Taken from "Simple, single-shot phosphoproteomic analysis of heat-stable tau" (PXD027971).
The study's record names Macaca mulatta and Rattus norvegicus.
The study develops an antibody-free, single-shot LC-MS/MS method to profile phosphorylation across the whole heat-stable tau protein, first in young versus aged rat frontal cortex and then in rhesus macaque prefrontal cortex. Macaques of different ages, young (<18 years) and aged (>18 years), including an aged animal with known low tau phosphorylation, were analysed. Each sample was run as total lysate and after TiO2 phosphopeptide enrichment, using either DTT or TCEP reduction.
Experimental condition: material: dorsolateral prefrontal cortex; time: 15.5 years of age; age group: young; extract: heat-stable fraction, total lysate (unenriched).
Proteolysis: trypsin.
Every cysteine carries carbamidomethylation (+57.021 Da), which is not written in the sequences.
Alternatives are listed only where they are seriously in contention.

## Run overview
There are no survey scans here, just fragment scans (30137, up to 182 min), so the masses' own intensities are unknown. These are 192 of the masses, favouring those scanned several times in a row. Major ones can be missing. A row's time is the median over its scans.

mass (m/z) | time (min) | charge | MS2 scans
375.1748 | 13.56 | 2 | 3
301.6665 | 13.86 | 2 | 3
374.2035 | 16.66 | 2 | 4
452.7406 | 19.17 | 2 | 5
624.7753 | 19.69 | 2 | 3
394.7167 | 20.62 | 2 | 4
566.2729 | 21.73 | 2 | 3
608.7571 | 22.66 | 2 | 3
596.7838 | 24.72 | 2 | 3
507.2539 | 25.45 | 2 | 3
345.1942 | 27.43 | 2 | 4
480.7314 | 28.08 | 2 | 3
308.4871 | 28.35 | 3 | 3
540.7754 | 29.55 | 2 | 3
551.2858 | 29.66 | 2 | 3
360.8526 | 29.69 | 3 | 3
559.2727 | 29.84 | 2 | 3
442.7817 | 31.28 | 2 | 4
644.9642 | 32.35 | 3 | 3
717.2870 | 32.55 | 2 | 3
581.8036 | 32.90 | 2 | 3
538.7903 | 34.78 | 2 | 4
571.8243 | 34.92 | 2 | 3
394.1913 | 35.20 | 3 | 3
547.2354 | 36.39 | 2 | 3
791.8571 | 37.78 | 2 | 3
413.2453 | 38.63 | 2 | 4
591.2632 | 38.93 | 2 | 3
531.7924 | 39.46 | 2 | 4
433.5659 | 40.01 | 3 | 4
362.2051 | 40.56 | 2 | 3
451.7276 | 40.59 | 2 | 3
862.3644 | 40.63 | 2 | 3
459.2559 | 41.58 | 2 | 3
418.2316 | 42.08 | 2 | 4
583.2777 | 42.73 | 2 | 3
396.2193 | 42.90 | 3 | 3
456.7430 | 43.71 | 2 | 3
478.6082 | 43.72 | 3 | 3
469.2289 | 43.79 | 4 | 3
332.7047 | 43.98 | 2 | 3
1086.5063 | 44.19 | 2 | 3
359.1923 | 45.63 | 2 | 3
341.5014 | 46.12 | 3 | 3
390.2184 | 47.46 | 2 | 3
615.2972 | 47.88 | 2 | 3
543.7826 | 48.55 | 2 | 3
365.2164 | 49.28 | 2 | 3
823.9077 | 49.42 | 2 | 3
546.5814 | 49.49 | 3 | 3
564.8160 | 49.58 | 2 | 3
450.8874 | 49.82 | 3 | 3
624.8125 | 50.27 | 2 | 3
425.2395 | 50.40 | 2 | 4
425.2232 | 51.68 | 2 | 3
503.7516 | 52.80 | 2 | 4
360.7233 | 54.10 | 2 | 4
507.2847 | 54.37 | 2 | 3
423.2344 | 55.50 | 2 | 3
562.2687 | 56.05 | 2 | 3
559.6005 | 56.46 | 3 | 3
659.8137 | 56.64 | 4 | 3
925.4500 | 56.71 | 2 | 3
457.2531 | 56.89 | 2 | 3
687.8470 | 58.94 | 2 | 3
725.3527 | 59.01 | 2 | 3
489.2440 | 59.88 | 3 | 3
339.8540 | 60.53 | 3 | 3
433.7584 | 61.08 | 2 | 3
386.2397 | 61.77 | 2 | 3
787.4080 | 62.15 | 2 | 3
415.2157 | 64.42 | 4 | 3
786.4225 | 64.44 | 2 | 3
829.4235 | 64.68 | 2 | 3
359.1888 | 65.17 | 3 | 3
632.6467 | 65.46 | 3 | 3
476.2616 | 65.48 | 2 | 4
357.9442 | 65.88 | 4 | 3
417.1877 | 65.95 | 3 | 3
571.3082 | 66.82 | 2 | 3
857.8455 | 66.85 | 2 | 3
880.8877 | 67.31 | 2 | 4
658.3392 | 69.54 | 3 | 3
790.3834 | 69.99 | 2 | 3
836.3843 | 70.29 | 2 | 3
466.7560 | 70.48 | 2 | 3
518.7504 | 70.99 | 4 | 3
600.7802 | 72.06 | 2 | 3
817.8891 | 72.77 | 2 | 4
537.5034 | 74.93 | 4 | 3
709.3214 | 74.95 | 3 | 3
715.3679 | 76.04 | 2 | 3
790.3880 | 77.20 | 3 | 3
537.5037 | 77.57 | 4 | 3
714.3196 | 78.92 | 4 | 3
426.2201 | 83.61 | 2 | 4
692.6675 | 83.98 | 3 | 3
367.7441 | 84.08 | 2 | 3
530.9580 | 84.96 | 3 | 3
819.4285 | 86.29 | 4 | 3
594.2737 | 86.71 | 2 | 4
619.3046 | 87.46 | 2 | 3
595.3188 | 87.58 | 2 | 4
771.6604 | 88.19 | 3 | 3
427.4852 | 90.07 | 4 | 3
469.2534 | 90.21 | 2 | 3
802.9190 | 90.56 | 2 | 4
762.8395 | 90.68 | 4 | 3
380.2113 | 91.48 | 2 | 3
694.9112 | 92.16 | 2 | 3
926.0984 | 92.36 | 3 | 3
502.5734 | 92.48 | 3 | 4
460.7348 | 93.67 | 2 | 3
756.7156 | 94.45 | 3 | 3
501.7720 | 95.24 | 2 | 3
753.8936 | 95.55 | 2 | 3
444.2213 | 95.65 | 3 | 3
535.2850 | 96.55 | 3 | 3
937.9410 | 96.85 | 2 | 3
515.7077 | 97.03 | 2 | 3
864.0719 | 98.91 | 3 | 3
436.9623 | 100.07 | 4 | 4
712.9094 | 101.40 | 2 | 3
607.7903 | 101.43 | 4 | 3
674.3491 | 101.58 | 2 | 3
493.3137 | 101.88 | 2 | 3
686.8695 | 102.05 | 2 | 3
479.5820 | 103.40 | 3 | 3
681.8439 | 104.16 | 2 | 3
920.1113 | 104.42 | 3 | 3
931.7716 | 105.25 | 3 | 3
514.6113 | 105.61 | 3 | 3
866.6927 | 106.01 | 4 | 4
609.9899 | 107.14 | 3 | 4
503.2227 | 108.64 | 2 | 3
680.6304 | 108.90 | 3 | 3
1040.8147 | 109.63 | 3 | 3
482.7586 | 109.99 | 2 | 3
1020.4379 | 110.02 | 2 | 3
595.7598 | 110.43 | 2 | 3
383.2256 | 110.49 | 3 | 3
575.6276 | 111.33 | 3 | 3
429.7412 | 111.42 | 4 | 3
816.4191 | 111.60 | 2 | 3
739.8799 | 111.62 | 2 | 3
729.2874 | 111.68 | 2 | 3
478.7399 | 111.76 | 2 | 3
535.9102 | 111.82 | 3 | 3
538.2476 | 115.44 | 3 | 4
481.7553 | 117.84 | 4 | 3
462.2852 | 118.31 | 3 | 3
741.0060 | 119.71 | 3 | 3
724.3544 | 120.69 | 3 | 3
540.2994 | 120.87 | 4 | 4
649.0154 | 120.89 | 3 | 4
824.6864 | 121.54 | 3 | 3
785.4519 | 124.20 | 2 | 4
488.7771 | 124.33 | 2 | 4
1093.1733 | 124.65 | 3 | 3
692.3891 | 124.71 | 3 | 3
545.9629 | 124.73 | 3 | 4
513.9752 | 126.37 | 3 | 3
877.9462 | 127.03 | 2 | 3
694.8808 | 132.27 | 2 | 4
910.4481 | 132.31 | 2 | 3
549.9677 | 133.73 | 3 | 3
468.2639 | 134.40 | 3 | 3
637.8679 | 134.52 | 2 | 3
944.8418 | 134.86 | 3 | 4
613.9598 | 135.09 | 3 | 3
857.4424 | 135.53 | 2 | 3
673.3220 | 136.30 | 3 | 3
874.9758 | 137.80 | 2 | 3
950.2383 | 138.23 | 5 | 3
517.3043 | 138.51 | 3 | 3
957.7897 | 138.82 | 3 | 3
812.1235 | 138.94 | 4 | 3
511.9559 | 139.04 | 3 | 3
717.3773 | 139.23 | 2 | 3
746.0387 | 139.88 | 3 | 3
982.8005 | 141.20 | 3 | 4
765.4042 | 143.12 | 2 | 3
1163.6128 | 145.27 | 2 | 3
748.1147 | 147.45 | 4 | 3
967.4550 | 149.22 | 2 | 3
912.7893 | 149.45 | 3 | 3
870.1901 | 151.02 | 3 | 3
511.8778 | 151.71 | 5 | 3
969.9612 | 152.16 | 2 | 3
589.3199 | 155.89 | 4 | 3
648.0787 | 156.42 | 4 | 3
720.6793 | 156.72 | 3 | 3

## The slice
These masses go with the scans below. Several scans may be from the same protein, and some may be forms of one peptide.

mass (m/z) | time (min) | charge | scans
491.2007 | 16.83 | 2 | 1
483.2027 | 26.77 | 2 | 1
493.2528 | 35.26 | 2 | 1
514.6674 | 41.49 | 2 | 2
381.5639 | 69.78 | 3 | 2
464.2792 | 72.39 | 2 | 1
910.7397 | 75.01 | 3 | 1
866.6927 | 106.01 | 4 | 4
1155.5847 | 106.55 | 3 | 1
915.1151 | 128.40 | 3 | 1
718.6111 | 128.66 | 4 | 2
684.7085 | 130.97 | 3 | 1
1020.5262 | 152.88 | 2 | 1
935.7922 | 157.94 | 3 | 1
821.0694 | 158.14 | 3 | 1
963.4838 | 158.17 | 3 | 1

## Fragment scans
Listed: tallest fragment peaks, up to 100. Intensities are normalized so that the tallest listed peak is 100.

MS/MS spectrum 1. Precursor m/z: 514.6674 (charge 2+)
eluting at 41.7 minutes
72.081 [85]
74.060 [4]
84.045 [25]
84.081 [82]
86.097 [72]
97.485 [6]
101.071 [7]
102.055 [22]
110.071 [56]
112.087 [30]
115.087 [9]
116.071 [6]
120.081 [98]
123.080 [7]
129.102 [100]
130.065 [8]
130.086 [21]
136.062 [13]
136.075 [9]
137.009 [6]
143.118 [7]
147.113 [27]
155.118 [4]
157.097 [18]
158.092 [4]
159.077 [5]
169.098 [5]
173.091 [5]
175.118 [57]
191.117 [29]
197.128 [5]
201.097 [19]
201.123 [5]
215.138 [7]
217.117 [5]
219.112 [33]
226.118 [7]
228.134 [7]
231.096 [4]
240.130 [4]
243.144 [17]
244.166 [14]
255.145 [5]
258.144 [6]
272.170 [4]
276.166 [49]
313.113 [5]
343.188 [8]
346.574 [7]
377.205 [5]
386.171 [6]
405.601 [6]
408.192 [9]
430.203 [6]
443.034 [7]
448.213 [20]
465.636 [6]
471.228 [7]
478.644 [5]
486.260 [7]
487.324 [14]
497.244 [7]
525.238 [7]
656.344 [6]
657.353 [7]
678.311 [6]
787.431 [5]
Suggested sequence: no confident match

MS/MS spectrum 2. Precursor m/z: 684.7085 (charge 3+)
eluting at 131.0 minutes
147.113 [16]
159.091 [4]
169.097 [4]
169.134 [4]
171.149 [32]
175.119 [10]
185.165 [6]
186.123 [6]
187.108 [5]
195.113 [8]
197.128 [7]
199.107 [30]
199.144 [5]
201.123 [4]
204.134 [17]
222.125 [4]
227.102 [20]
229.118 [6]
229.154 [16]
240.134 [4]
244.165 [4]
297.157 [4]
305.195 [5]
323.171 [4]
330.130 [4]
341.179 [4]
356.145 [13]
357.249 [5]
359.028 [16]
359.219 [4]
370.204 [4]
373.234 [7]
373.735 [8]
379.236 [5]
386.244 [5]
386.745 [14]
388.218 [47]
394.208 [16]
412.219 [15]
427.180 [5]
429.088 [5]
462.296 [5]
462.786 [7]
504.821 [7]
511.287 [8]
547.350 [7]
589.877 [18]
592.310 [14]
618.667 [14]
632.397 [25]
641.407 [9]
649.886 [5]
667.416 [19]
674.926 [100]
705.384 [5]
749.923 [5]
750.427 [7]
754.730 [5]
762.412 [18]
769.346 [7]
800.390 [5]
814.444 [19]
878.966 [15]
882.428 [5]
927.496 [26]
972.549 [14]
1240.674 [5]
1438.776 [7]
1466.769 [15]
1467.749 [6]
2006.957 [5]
Suggested sequence: VVPEEAEGRIPLGLGFPSGK
ID confidence: firm, 99%
Fragment ions:
* 388.218 = y4
* 171.149 = a2
* 927.496 = y18^2
* 814.444 = y16^2
* 762.412 = y8
* 204.134 = y2
* 147.113 = y1
* 878.966 = y17^2
* 618.667 = y18^3
* 592.310 = y6
* 972.549 = y10
* 356.145 = int PEE
* 750.427 = y15^2 13C
* 186.123 = y2-H2O
* 199.144 = b2
* 649.886 = y13^2
* 427.180 = int PEEA
* 187.108 = y2-NH3
* 749.923 = y15^2
* 705.384 = y7
* 370.204 = y4-H2O
* 330.130 = int EEA

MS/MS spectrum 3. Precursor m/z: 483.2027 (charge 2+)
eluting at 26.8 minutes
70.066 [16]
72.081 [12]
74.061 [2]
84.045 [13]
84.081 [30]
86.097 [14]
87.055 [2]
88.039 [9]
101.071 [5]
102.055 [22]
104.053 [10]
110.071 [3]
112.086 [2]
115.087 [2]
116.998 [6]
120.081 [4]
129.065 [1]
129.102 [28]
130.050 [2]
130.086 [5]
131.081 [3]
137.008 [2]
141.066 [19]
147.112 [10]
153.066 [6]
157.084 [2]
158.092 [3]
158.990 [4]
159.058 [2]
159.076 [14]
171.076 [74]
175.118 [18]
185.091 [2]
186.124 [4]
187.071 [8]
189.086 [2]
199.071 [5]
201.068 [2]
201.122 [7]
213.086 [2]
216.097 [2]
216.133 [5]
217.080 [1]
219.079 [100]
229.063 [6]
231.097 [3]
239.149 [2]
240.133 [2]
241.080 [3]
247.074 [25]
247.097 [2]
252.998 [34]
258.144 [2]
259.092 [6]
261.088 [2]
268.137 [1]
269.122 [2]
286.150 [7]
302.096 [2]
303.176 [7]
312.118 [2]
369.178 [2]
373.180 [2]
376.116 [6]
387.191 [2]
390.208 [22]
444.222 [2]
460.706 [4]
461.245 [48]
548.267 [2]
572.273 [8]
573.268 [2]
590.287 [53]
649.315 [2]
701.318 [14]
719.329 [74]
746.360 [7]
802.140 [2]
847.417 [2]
Suggested sequence: DMEEASQR
ID confidence: firm, 99%
Fragment ions:
* 219.079 = a2
* 719.329 = y6
* 590.287 = y5
* 461.245 = y4
* 247.074 = b2
* 102.055 = imm(E)
* 390.208 = y3
* 141.066 = int AS-H2O
* 175.118 = y1
* 701.318 = y6-H2O
* 159.076 = int AS
* 84.045 = imm(E-H2O)
* 104.053 = imm(M)
* 88.039 = a1
* 572.273 = y5-H2O
* 286.150 = y2-NH3
* 303.176 = y2
* 376.116 = b3
* 259.092 = int EE
* 229.063 = b2-H2O
* 101.071 = imm(Q)
* 131.081 = int AS-CO
* 241.080 = int EE-H2O
* 158.092 = y1-NH3
* 231.097 = int EE-CO
* 112.086 = imm(R-NH3)
* 373.180 = y3-NH3
* 216.097 = int SQ
* 444.222 = y4-NH3
* 261.088 = int ME

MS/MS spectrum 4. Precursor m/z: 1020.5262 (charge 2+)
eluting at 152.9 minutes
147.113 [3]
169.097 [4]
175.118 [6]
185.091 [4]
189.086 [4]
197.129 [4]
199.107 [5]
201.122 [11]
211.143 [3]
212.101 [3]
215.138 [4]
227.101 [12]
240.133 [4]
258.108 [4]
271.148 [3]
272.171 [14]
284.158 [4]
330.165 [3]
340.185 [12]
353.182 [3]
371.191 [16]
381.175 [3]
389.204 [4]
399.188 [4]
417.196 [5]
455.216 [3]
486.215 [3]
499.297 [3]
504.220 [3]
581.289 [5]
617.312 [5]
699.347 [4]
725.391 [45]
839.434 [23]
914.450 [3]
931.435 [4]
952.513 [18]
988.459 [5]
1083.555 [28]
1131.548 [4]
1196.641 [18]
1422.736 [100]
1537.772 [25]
Suggested sequence: LSSTLDPELMLNPENLPR as its M+1 isotope
ID confidence: firm, 99%
Fragment ions:
* 1422.736 = y12
* 725.391 = y6
* 1083.555 = y9
* 1537.772 = y13
* 839.434 = y7
* 952.513 = y8
* 1196.641 = y10
* 371.191 = b4-H2O
* 272.171 = y2
* 227.101 = int PE
* 340.185 = int PEL
* 201.122 = b2
* 175.118 = y1
* 417.196 = int STLD
* 617.312 = b6
* 199.107 = int PE-CO
* 389.204 = b4
* 215.138 = int TL
* 197.129 = int TL-H2O
* 189.086 = int ST
* 330.165 = int TLD
* 499.297 = y4
* 211.143 = int LP
* 212.101 = int NP

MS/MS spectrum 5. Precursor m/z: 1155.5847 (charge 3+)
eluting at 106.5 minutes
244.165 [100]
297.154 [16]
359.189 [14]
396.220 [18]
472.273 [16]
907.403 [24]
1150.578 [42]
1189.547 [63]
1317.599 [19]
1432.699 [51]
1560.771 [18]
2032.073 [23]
Suggested sequence: VPAQESQDVSGSRPAAPLIGAPANPEDTHLVDPK as its M+1 isotope
ID confidence: tentative, 55%
Fragment ions:
* 244.165 = y2
* 1432.699 = y13
* 1150.578 = y10
* 2032.073 = b21
* 396.220 = b4
* 1560.771 = y15
* 297.154 = int PAQ
* 359.189 = y3

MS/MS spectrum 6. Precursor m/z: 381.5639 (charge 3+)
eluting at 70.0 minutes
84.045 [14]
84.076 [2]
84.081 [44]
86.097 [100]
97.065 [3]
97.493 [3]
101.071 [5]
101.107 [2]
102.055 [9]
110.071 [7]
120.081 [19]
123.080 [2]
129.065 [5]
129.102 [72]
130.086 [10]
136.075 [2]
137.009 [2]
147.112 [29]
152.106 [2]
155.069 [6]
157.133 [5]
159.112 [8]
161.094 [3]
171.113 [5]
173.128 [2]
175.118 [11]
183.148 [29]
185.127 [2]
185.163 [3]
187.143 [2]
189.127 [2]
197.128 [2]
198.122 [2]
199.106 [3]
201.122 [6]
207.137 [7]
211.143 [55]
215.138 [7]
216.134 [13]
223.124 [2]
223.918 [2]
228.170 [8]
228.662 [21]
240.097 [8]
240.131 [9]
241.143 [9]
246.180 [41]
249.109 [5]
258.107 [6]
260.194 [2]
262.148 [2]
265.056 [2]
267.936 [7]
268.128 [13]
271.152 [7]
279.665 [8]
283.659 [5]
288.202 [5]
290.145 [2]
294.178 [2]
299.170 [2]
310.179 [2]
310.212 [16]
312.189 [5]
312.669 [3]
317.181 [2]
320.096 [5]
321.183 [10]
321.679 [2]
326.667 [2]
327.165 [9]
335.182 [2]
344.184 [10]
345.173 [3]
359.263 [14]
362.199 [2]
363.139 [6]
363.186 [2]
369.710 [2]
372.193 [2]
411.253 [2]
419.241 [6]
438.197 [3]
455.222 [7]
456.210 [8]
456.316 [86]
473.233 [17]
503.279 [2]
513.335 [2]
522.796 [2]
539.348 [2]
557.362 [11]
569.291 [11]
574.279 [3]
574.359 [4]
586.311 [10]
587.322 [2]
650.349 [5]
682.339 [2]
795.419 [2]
Suggested sequence: SKEQLTPLVK
ID confidence: firm, 99%
Fragment ions:
* 86.097 = imm(L/I)
* 456.316 = y4
* 129.102 = y1-H2O
* 211.143 = int PL
* 84.081 = imm(K-NH3)
* 246.180 = y2
* 183.148 = int PL-CO
* 147.112 = y1
* 228.662 = y4^2
* 473.233 = b4
* 310.212 = int PLV
* 359.263 = y3
* 84.045 = imm(E-H2O)
* 216.134 = b2
* 557.362 = y5
* 569.291 = b5-NH3
* 130.086 = y1-NH3
* 344.184 = b6^2
* 586.311 = b5
* 102.055 = imm(E)
* 327.165 = b3-H2O
* 456.210 = b4-NH3
* 228.170 = y2-H2O
* 240.097 = int EQ-H2O
* 215.138 = int LT
* 455.222 = b4-H2O
* 258.107 = int EQ
* 312.189 = int LTP
* 101.071 = imm(Q)
* 199.106 = b2-NH3
* 345.173 = b3
* 294.178 = int LTP-H2O
* 187.143 = int LT-CO
* 317.181 = a3
* 539.348 = y5-H2O
* 197.128 = int LT-H2O
* 198.122 = b2-H2O
* 101.107 = imm(K)
* 335.182 = b6-H2O^2

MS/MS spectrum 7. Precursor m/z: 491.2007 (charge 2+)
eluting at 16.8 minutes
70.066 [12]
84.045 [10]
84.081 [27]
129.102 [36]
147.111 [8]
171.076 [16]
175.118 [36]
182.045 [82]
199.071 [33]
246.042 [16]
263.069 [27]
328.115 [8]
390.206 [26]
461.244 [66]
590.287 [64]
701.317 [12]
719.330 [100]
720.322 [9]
Compared with scan 3, the neutral mass is about 16.00 Da heavier. Recurring here: that scan's y1, y3, y4, y5 and y6. Shifted by that mass: that scan's b2 to 263.069.
Suggested sequence: DM(+15.99)EEASQR
ID confidence: firm, 99%
Fragment ions:
* 719.330 = y6
* 461.244 = y4
* 590.287 = y5
* 175.118 = y1
* 199.071 = b2-CH4SO
* 263.069 = b2
* 390.206 = y3
* 701.317 = y6-H2O
* 84.045 = imm(E-H2O)
* 328.115 = b3-CH4SO

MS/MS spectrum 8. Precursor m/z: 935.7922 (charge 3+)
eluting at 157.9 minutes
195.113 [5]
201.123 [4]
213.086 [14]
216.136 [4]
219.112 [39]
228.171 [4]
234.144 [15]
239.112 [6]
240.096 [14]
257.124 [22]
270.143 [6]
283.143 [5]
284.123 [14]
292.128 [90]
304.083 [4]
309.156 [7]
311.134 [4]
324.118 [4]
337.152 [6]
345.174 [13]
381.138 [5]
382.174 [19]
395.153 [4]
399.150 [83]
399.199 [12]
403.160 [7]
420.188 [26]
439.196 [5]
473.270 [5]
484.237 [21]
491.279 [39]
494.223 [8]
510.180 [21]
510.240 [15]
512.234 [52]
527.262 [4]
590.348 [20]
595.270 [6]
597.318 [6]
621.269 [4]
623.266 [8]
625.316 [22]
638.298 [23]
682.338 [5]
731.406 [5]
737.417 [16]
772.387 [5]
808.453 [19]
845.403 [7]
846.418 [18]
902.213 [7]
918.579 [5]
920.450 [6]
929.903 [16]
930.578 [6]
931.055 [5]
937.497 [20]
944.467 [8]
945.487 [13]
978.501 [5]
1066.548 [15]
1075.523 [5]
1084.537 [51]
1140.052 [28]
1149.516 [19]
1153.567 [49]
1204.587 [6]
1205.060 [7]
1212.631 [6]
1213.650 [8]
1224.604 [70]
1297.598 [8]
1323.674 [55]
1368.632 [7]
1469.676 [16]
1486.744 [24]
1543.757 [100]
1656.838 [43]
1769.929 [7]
Suggested sequence: AFYQQPDADIIGYVASEEAFVKESK
ID confidence: firm, 99%
Fragment ions:
* 1543.757 = y14
* 292.128 = int YQ
* 399.150 = int PDAD
* 1224.604 = y11
* 1323.674 = y12
* 512.234 = int PDADI
* 1084.537 = y20^2
* 1153.567 = y10
* 1656.838 = y15
* 491.279 = y4
* 219.112 = b2
* 1140.052 = y21-NH3^2
* 420.188 = int YQQ
* 1486.744 = y13
* 638.298 = b5
* 257.124 = int QQ
* 625.316 = int PDADII
* 590.348 = y5
* 937.497 = y8
* 382.174 = b3
* 1149.516 = b10
* 808.453 = y7
* 737.417 = y6
* 234.144 = y2
* 1066.548 = y9
* 213.086 = int PD
* 284.123 = int PDA
* 345.174 = y3-H2O
* 1769.929 = y16
* 473.270 = y4-H2O
* 1075.523 = y20-H2O^2
* 439.196 = int FYQ
* 978.501 = y18^2
* 772.387 = y14^2
* 621.269 = b5-NH3
* 228.171 = int VK
* 216.136 = y2-H2O

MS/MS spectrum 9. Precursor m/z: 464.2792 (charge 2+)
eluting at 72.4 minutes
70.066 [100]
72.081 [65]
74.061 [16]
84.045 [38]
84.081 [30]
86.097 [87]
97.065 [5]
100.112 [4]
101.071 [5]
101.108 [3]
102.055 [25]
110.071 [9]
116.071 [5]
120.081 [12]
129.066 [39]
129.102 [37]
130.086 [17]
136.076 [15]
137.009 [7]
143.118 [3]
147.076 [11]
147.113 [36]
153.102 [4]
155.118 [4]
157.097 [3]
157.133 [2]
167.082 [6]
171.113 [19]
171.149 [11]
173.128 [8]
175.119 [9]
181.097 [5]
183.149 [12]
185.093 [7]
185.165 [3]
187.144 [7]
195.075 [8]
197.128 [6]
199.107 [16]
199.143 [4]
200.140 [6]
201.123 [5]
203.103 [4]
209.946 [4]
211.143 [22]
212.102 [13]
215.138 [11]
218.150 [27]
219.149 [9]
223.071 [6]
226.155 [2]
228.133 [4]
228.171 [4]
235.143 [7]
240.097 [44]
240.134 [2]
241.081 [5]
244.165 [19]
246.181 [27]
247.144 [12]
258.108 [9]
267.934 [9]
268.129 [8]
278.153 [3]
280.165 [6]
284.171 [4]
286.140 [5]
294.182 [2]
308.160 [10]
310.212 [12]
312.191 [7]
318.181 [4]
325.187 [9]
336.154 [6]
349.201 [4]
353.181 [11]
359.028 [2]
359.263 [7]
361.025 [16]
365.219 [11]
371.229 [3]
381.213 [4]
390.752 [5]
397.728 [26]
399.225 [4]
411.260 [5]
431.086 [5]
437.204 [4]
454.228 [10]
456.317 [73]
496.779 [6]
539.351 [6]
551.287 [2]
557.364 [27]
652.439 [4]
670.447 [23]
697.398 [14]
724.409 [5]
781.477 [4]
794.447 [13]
Relative to scan 6, the neutral mass is about 215.13 Da lighter. The peaks in common include that scan's y1, y2, y3, y4 and y5. Moved by the same mass: that scan's b4 to 258.108 (b2 here).
Suggested sequence: EQLTPLVK
ID confidence: firm, 99%
Fragment ions:
* 70.066 = imm(P)
* 86.097 = imm(L/I)
* 456.317 = y4
* 72.081 = imm(V)
* 240.097 = b2-H2O
* 84.045 = imm(E-H2O)
* 129.102 = y1-H2O
* 147.113 = y1
* 84.081 = imm(K-NH3)
* 246.181 = y2
* 557.364 = y5
* 102.055 = a1
* 670.447 = y6
* 211.143 = int PL
* 171.113 = int TP-CO
* 130.086 = y1-NH3
* 199.107 = int TP
* 74.061 = imm(T)
* 183.149 = int PL-CO
* 310.212 = int PLV
* 215.138 = int LT
* 353.181 = b3-H2O
* 454.228 = b4-H2O
* 258.108 = b2
* 312.191 = int LTP
* 359.263 = y3
* 187.144 = int LT-CO
* 197.128 = int LT-H2O
* 539.351 = y5-H2O
* 101.071 = imm(Q)
* 390.752 = y7-H2O^2
* 181.097 = int TP-H2O
* 241.081 = b2-NH3
* 411.260 = int TPLV
* 652.439 = y6-H2O
* 781.477 = y7-NH3
* 228.171 = y2-H2O
* 101.108 = imm(K)
* 294.182 = int LTP-H2O
* 551.287 = b5-H2O

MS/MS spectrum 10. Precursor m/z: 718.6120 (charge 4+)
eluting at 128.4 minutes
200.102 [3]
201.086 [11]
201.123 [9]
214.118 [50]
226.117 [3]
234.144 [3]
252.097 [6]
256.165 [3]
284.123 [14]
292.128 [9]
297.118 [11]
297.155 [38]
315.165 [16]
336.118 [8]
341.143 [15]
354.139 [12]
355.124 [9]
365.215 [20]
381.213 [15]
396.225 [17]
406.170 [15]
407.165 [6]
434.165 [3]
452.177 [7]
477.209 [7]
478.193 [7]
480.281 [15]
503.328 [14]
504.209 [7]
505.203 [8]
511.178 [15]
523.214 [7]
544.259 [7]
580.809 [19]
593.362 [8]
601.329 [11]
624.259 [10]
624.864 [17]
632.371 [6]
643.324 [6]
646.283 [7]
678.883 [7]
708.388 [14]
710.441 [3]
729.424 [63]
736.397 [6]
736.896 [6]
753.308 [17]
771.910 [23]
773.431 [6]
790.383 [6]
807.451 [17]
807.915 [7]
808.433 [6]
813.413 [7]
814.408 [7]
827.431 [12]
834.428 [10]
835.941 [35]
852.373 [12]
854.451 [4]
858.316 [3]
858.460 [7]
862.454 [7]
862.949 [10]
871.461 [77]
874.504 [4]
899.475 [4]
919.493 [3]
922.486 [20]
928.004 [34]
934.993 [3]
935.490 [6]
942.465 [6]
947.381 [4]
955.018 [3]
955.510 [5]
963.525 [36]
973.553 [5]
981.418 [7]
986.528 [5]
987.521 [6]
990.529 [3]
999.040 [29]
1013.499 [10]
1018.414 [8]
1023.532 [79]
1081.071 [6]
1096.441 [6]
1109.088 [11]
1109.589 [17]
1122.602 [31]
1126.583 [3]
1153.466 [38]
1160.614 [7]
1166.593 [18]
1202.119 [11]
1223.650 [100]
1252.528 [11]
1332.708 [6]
Suggested sequence: EANGPADGYAAIAQADRLTQEPESIRK
ID confidence: firm, 99%
Fragment ions:
* 871.461 = y15^2
* 729.424 = y6
* 963.525 = y17^2
* 835.941 = y14^2
* 928.004 = y16^2
* 999.040 = y18^2
* 771.910 = y13^2
* 365.215 = y6^2
* 1166.593 = y21^2
* 1109.589 = y20^2 13C
* 341.143 = int GPAD
* 284.123 = int PAD
* 503.328 = y4
* 354.139 = b4-H2O
* 827.431 = y14-NH3^2
* 201.086 = b2
* 1202.119 = y22^2
* 297.118 = b3-H2O
* 1109.088 = y20^2
* 862.949 = y15-NH3^2
* 355.124 = b4-NH3
* 292.128 = int GYA
* 336.118 = int DGY
* 452.177 = b5-NH3
* 858.460 = y7
* 504.209 = int PADGY
* 678.883 = y11^2
* 862.454 = y15-H2O^2
* 523.214 = b6-NH3
* 736.896 = y12^2 13C
* 632.371 = y5
* 736.397 = y12^2
* 986.528 = y8
* 256.165 = int AAI
* 226.117 = int GPA
* 990.529 = y18-NH3^2
* 919.493 = y16-NH3^2
* 858.316 = b9-NH3
* 955.018 = y17-NH3^2

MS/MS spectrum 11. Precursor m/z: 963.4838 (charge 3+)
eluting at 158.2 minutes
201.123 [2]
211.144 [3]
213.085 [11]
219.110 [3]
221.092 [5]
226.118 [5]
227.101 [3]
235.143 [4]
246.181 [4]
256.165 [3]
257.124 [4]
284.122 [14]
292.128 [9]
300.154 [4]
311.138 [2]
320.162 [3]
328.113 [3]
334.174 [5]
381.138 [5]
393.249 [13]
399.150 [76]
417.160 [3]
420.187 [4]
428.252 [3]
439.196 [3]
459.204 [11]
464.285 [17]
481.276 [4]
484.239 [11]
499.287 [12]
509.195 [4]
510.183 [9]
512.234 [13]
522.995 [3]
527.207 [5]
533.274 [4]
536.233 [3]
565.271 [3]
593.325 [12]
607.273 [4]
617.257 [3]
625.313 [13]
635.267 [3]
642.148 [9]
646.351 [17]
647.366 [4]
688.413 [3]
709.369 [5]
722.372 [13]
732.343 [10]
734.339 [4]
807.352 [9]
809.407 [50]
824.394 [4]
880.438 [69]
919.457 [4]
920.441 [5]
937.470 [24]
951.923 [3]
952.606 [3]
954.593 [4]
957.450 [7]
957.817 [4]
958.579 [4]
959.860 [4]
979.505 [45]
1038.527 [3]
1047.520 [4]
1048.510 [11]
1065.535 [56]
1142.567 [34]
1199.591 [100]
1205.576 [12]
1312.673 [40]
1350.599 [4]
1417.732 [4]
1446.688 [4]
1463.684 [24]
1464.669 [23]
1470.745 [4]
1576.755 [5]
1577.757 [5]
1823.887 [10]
Suggested sequence: IADKAFYQQPDADIIGYVASEEAFVK
ID confidence: firm, 99%
Fragment ions:
* 1199.591 = y11
* 399.150 = int PDAD
* 880.438 = y8
* 1065.535 = b9
* 809.407 = b7
* 979.505 = y9
* 1312.673 = y12
* 1142.567 = y10
* 1463.684 = b13
* 937.470 = b8
* 646.351 = b6
* 464.285 = y4
* 284.122 = int PDA
* 722.372 = y6
* 393.249 = y3
* 512.234 = int PDADI
* 625.313 = int PDADII
* 593.325 = y5
* 499.287 = b5
* 213.085 = int PD
* 1048.510 = b9-NH3
* 732.343 = b13^2
* 1823.887 = y17
* 292.128 = int YQ
* 920.441 = b8-NH3
* 1577.757 = b14 13C
* 221.092 = int GY
* 1576.755 = b14
* 334.174 = int IGY
* 226.118 = int QP
* 257.124 = int QQ
* 246.181 = y2
* 420.187 = int YQQ
* 481.276 = b5-H2O
* 957.817 = p-NH3^3
* 533.274 = b9^2
* 300.154 = b3
* 1047.520 = b9-H2O
* 919.457 = b8-H2O
* 439.196 = int FYQ
* 320.162 = int GYV
* 428.252 = b4
* 417.160 = int ASEE
* 219.110 = int AF
* 311.138 = int FY

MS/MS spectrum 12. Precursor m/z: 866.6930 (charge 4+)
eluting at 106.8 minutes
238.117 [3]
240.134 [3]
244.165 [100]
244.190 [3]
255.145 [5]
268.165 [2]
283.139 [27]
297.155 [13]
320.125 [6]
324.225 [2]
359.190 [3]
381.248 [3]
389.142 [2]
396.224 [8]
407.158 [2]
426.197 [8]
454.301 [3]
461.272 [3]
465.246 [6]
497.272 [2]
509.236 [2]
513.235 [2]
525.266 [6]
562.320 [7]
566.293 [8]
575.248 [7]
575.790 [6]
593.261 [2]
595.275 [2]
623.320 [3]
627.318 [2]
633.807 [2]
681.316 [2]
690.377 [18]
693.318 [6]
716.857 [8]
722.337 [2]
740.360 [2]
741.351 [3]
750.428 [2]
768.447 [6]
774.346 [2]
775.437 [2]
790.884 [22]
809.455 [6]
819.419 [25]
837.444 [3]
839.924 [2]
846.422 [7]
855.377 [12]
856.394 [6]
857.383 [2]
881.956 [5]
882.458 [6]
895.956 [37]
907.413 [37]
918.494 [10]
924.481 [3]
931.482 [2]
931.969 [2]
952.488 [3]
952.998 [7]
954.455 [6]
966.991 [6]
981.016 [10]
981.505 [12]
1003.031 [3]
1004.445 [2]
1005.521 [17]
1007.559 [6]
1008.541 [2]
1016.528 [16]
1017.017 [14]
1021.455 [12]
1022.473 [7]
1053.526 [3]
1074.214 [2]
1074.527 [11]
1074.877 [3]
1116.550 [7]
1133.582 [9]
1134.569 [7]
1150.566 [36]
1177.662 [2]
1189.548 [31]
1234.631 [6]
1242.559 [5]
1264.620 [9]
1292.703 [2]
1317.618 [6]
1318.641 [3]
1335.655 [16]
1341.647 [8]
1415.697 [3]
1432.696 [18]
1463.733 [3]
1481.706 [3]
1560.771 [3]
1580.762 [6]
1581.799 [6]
Suggested sequence: VPAQESQDVSGSRPAAPLIGAPANPEDTHLVDPK
ID confidence: firm, 99%
Fragment ions:
* 244.165 = y2
* 895.956 = b18^2
* 1150.566 = y10
* 283.139 = int PAN
* 790.884 = b16^2
* 1432.696 = y13
* 1016.528 = b21^2
* 1335.655 = y12
* 297.155 = int PAQ
* 855.377 = b8
* 981.016 = b20^2
* 1264.620 = y11
* 426.197 = int PAQE
* 1341.647 = b13
* 716.857 = y13^2
* 396.224 = b4
* 952.998 = b19^2 13C
* 525.266 = b5
* 1580.762 = b16
* 693.318 = int PEDTHL
* 465.246 = int HLVD
* 1317.618 = y12-H2O
* 809.455 = y7
* 954.455 = b9
* 575.790 = y10^2
* 924.481 = y8
* 952.488 = b19^2
* 1318.641 = y12-NH3
* 837.444 = y16^2
* 359.190 = y3
* 1415.697 = y13-NH3
* 1560.771 = y15
* 1053.526 = y9
* 240.134 = int PAA
* 381.248 = int PLIG
* 1074.214 = b32^3
* 595.275 = b6-NH3
* 268.165 = b3
* 722.337 = b7-H2O
* 740.360 = b7
* 497.272 = a5
* 509.236 = int PANPE
* 324.225 = int PLI

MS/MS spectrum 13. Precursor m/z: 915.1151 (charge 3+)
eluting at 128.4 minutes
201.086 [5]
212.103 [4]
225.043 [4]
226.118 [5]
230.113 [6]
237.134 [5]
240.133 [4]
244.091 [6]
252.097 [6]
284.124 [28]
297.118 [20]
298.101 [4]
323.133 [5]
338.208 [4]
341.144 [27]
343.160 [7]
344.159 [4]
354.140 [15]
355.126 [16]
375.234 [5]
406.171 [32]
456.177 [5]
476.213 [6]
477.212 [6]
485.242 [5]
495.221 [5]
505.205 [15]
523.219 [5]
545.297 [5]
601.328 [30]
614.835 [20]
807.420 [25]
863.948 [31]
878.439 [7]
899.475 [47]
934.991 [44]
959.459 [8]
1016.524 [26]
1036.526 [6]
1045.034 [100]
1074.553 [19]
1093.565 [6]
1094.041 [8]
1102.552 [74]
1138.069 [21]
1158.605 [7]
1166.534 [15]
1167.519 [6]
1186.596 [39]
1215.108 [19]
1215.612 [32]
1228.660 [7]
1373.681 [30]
Relative to scan 10, the neutral mass is about 128.10 Da lighter. The peaks in common include scan 10's b2. Shifted by that mass, divided by the ion's charge: that scan's y4 to 375.234 (y3 here), y6 to 601.328 (y5 here), y11^2 to 614.835 (y10^2 here), y15^2 to 807.420 (y14^2 here), y16^2 to 863.948 (y15^2 here).
Suggested sequence: EANGPADGYAAIAQADRLTQEPESIR
ID confidence: firm, 99%
Fragment ions:
* 1045.034 = y19^2
* 1102.552 = y20^2
* 899.475 = y16^2
* 934.991 = y17^2
* 1186.596 = y22^2
* 1215.612 = y23^2 13C
* 863.948 = y15^2
* 601.328 = y5
* 284.124 = int PAD
* 341.144 = int GPAD
* 1016.524 = y18^2
* 807.420 = y14^2
* 1138.069 = y21^2
* 297.118 = b3-H2O
* 614.835 = y10^2
* 1215.108 = y23^2
* 355.126 = b4-NH3
* 354.140 = b4-H2O
* 1094.041 = y20-NH3^2
* 1228.660 = y10
* 244.091 = int ADG
* 1036.526 = y19-NH3^2
* 230.113 = int TQ
* 226.118 = int GPA
* 375.234 = y3
* 523.219 = b6-NH3
* 201.086 = b2
* 298.101 = b3-NH3
* 212.103 = int TQ-H2O

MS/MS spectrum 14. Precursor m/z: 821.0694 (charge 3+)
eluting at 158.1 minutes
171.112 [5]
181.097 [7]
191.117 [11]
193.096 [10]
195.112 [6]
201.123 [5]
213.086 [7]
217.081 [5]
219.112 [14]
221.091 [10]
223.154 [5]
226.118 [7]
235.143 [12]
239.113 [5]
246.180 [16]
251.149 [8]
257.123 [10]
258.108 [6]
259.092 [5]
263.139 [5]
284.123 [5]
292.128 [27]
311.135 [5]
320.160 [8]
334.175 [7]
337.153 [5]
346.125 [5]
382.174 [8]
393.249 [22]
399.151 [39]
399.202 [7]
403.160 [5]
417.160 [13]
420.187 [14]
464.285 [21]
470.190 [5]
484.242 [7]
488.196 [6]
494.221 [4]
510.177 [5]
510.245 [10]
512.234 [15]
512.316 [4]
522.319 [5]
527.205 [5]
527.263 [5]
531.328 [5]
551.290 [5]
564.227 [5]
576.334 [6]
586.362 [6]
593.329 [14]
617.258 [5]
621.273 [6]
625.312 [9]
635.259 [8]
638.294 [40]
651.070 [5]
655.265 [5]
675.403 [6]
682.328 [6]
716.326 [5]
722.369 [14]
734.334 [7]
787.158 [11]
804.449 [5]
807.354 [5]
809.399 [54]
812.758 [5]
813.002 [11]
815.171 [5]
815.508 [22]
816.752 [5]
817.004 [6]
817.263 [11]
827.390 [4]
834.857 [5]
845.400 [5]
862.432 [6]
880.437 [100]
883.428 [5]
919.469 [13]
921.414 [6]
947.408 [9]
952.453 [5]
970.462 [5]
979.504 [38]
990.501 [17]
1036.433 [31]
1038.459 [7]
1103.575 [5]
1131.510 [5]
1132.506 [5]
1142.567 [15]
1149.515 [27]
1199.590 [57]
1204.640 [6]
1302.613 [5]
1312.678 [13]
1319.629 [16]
Compared with scan 8, the neutral mass is about 344.17 Da lighter. Recurring here: scan 8's b2, b3, b5 and b10. Shifted by that mass: that scan's y5 to 246.180 (y2 here), y6 to 393.249 (y3 here), y7 to 464.285 (y4 here), y8 to 593.329 (y5 here), y9 to 722.369 (y6 here).
Suggested sequence: AFYQQPDADIIGYVASEEAFVK
ID confidence: firm, 99%
Fragment ions:
* 880.437 = y8
* 1199.590 = y11
* 809.399 = y7
* 638.294 = b5
* 399.151 = int PDAD
* 979.504 = y9
* 1036.433 = b9
* 1149.515 = b10
* 292.128 = int YQ
* 393.249 = y3
* 464.285 = y4
* 1319.629 = b12
* 246.180 = y2
* 512.234 = int PDADI
* 1142.567 = y10
* 219.112 = b2
* 722.369 = y6
* 593.329 = y5
* 420.187 = int YQQ
* 1312.678 = y12
* 417.160 = int ASEE
* 235.143 = int YV-CO
* 191.117 = a2
* 193.096 = int GY-CO
* 221.091 = int GY
* 257.123 = int QQ
* 320.160 = int GYV
* 382.174 = b3
* 226.118 = int QP
* 334.175 = int IGY
* 213.086 = int PD
* 921.414 = b8
* 862.432 = y8-H2O
* 1132.506 = b10-H2O 13C
* 1131.510 = b10-H2O
* 171.112 = int IG
* 217.081 = int SE
* 259.092 = int EE
* 263.139 = int YV
* 346.125 = int SEE
* 284.123 = int PDA

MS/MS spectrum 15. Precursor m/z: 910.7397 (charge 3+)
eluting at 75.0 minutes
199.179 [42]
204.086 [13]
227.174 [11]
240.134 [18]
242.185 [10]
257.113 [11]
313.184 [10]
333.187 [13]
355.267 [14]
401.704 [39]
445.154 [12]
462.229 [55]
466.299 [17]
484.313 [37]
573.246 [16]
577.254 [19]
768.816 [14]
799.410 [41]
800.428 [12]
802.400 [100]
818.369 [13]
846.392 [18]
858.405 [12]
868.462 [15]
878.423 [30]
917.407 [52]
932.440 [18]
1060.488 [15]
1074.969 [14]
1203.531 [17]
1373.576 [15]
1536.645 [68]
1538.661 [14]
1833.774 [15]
Suggested sequence: LLKEGEEPTVYS(+79.97)DEEEPKDESAR
ID confidence: firm, 99%
Fragment ions:
* 802.400 = y7
* 1536.645 = y13-H3PO4
* 462.229 = y4
* 917.407 = y16-H3PO4^2
* 199.179 = a2
* 799.410 = b7
* 401.704 = y7^2
* 484.313 = b4
* 577.254 = y5
* 1203.531 = y21-H3PO4^2
* 466.299 = b4-H2O
* 1060.488 = y9
* 1373.576 = y12-H3PO4
* 355.267 = b3
* 768.816 = y13-H3PO4^2
* 1074.969 = y19-H3PO4^2
* 818.369 = y14-H3PO4^2
* 333.187 = y3
* 445.154 = int EGEE
* 227.174 = b2
* 242.185 = int LK

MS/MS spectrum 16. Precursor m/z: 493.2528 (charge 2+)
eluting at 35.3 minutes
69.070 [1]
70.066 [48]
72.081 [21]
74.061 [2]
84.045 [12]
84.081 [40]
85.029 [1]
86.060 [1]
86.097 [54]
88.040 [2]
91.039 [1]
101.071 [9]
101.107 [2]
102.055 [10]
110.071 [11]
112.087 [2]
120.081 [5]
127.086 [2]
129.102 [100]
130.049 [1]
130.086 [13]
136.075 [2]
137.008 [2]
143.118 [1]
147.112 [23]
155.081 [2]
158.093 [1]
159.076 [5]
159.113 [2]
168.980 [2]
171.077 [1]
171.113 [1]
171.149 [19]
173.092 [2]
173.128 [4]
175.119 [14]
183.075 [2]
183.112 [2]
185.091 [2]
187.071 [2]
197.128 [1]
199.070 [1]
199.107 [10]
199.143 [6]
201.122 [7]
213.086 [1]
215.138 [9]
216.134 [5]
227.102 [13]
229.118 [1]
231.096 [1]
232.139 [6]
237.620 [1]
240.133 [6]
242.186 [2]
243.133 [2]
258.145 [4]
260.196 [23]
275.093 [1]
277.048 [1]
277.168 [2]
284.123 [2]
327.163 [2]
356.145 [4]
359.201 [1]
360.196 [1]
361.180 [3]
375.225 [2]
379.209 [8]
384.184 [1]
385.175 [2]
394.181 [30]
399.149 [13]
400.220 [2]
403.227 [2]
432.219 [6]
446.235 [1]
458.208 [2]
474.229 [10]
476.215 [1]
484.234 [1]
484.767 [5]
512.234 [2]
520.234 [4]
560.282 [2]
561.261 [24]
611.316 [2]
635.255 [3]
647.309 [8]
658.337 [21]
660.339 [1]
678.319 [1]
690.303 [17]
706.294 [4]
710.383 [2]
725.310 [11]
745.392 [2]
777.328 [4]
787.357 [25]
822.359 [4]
Suggested sequence: VVPEEAEGR
ID confidence: firm, 99%
Fragment ions:
* 70.066 = imm(P)
* 394.181 = y7^2
* 787.357 = y7
* 561.261 = y5
* 72.081 = imm(V)
* 171.149 = a2
* 690.303 = y6
* 175.119 = y1
* 84.045 = imm(E-H2O)
* 102.055 = imm(E)
* 432.219 = y4
* 199.143 = b2
* 232.139 = y2
* 356.145 = int PEE
* 361.180 = y3
* 385.175 = y7-H2O^2
* 112.087 = imm(R-NH3)
* 158.093 = y1-NH3

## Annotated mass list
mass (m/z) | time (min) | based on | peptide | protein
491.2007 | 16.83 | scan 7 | DM(+15.99)EEASQR | CDKN1B
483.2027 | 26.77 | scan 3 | DMEEASQR | CDKN1B
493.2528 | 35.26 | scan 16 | VVPEEAEGR | EPB41L1
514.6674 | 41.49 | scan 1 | not assigned | -
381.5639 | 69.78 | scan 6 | SKEQLTPLVK | APOA2
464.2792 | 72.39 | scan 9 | EQLTPLVK | APOA2
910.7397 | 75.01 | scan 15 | LLKEGEEPTVYS(+79.97)DEEEPKDESAR | PGRMC1
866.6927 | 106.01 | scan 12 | VPAQESQDVSGSRPAAPLIGAPANPEDTHLVDPK | CDKN1B
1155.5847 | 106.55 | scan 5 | VPAQESQDVSGSRPAAPLIGAPANPEDTHLVDPK as its M+1 isotope (uncertain) | CDKN1B, if the peptide is right
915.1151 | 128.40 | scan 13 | EANGPADGYAAIAQADRLTQEPESIR | CLTB
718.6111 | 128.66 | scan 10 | EANGPADGYAAIAQADRLTQEPESIRK | CLTB
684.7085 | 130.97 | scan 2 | VVPEEAEGRIPLGLGFPSGK | EPB41L1
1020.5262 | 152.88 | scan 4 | LSSTLDPELMLNPENLPR as its M+1 isotope | Golgin A3 (G7N6J1)
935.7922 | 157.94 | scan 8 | AFYQQPDADIIGYVASEEAFVKESK | CLTB
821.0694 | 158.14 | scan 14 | AFYQQPDADIIGYVASEEAFVK | CLTB
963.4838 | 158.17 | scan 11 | IADKAFYQQPDADIIGYVASEEAFVK | CLTB

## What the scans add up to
- Scans 2 and 16: 2 peptides of Erythrocyte membrane protein band 4.1 like 1 (EPB41L1, F6UAX5). These scans cover residues 1080-1099 of its 1595 residues.
- Scans 3, 7 and 12: 2 peptides of Cyclin-dependent kinase inhibitor 1B (CDKN1B, A0A1D5RC88). These scans cover residues 51-58 and 101-134 of its 198 residues. Scan 5 may belong here too.
- Scans 6 and 9: 2 peptides of Apolipoprotein A-II (APOA2, P02653). These scans cover residues 45-54 of its 77 residues.
- Scans 8, 10, 11, 13 and 14: 5 peptides of Clathrin light chain (CLTB, H9FPR6). These scans cover residues 79-105 and 156-184 of its 229 residues.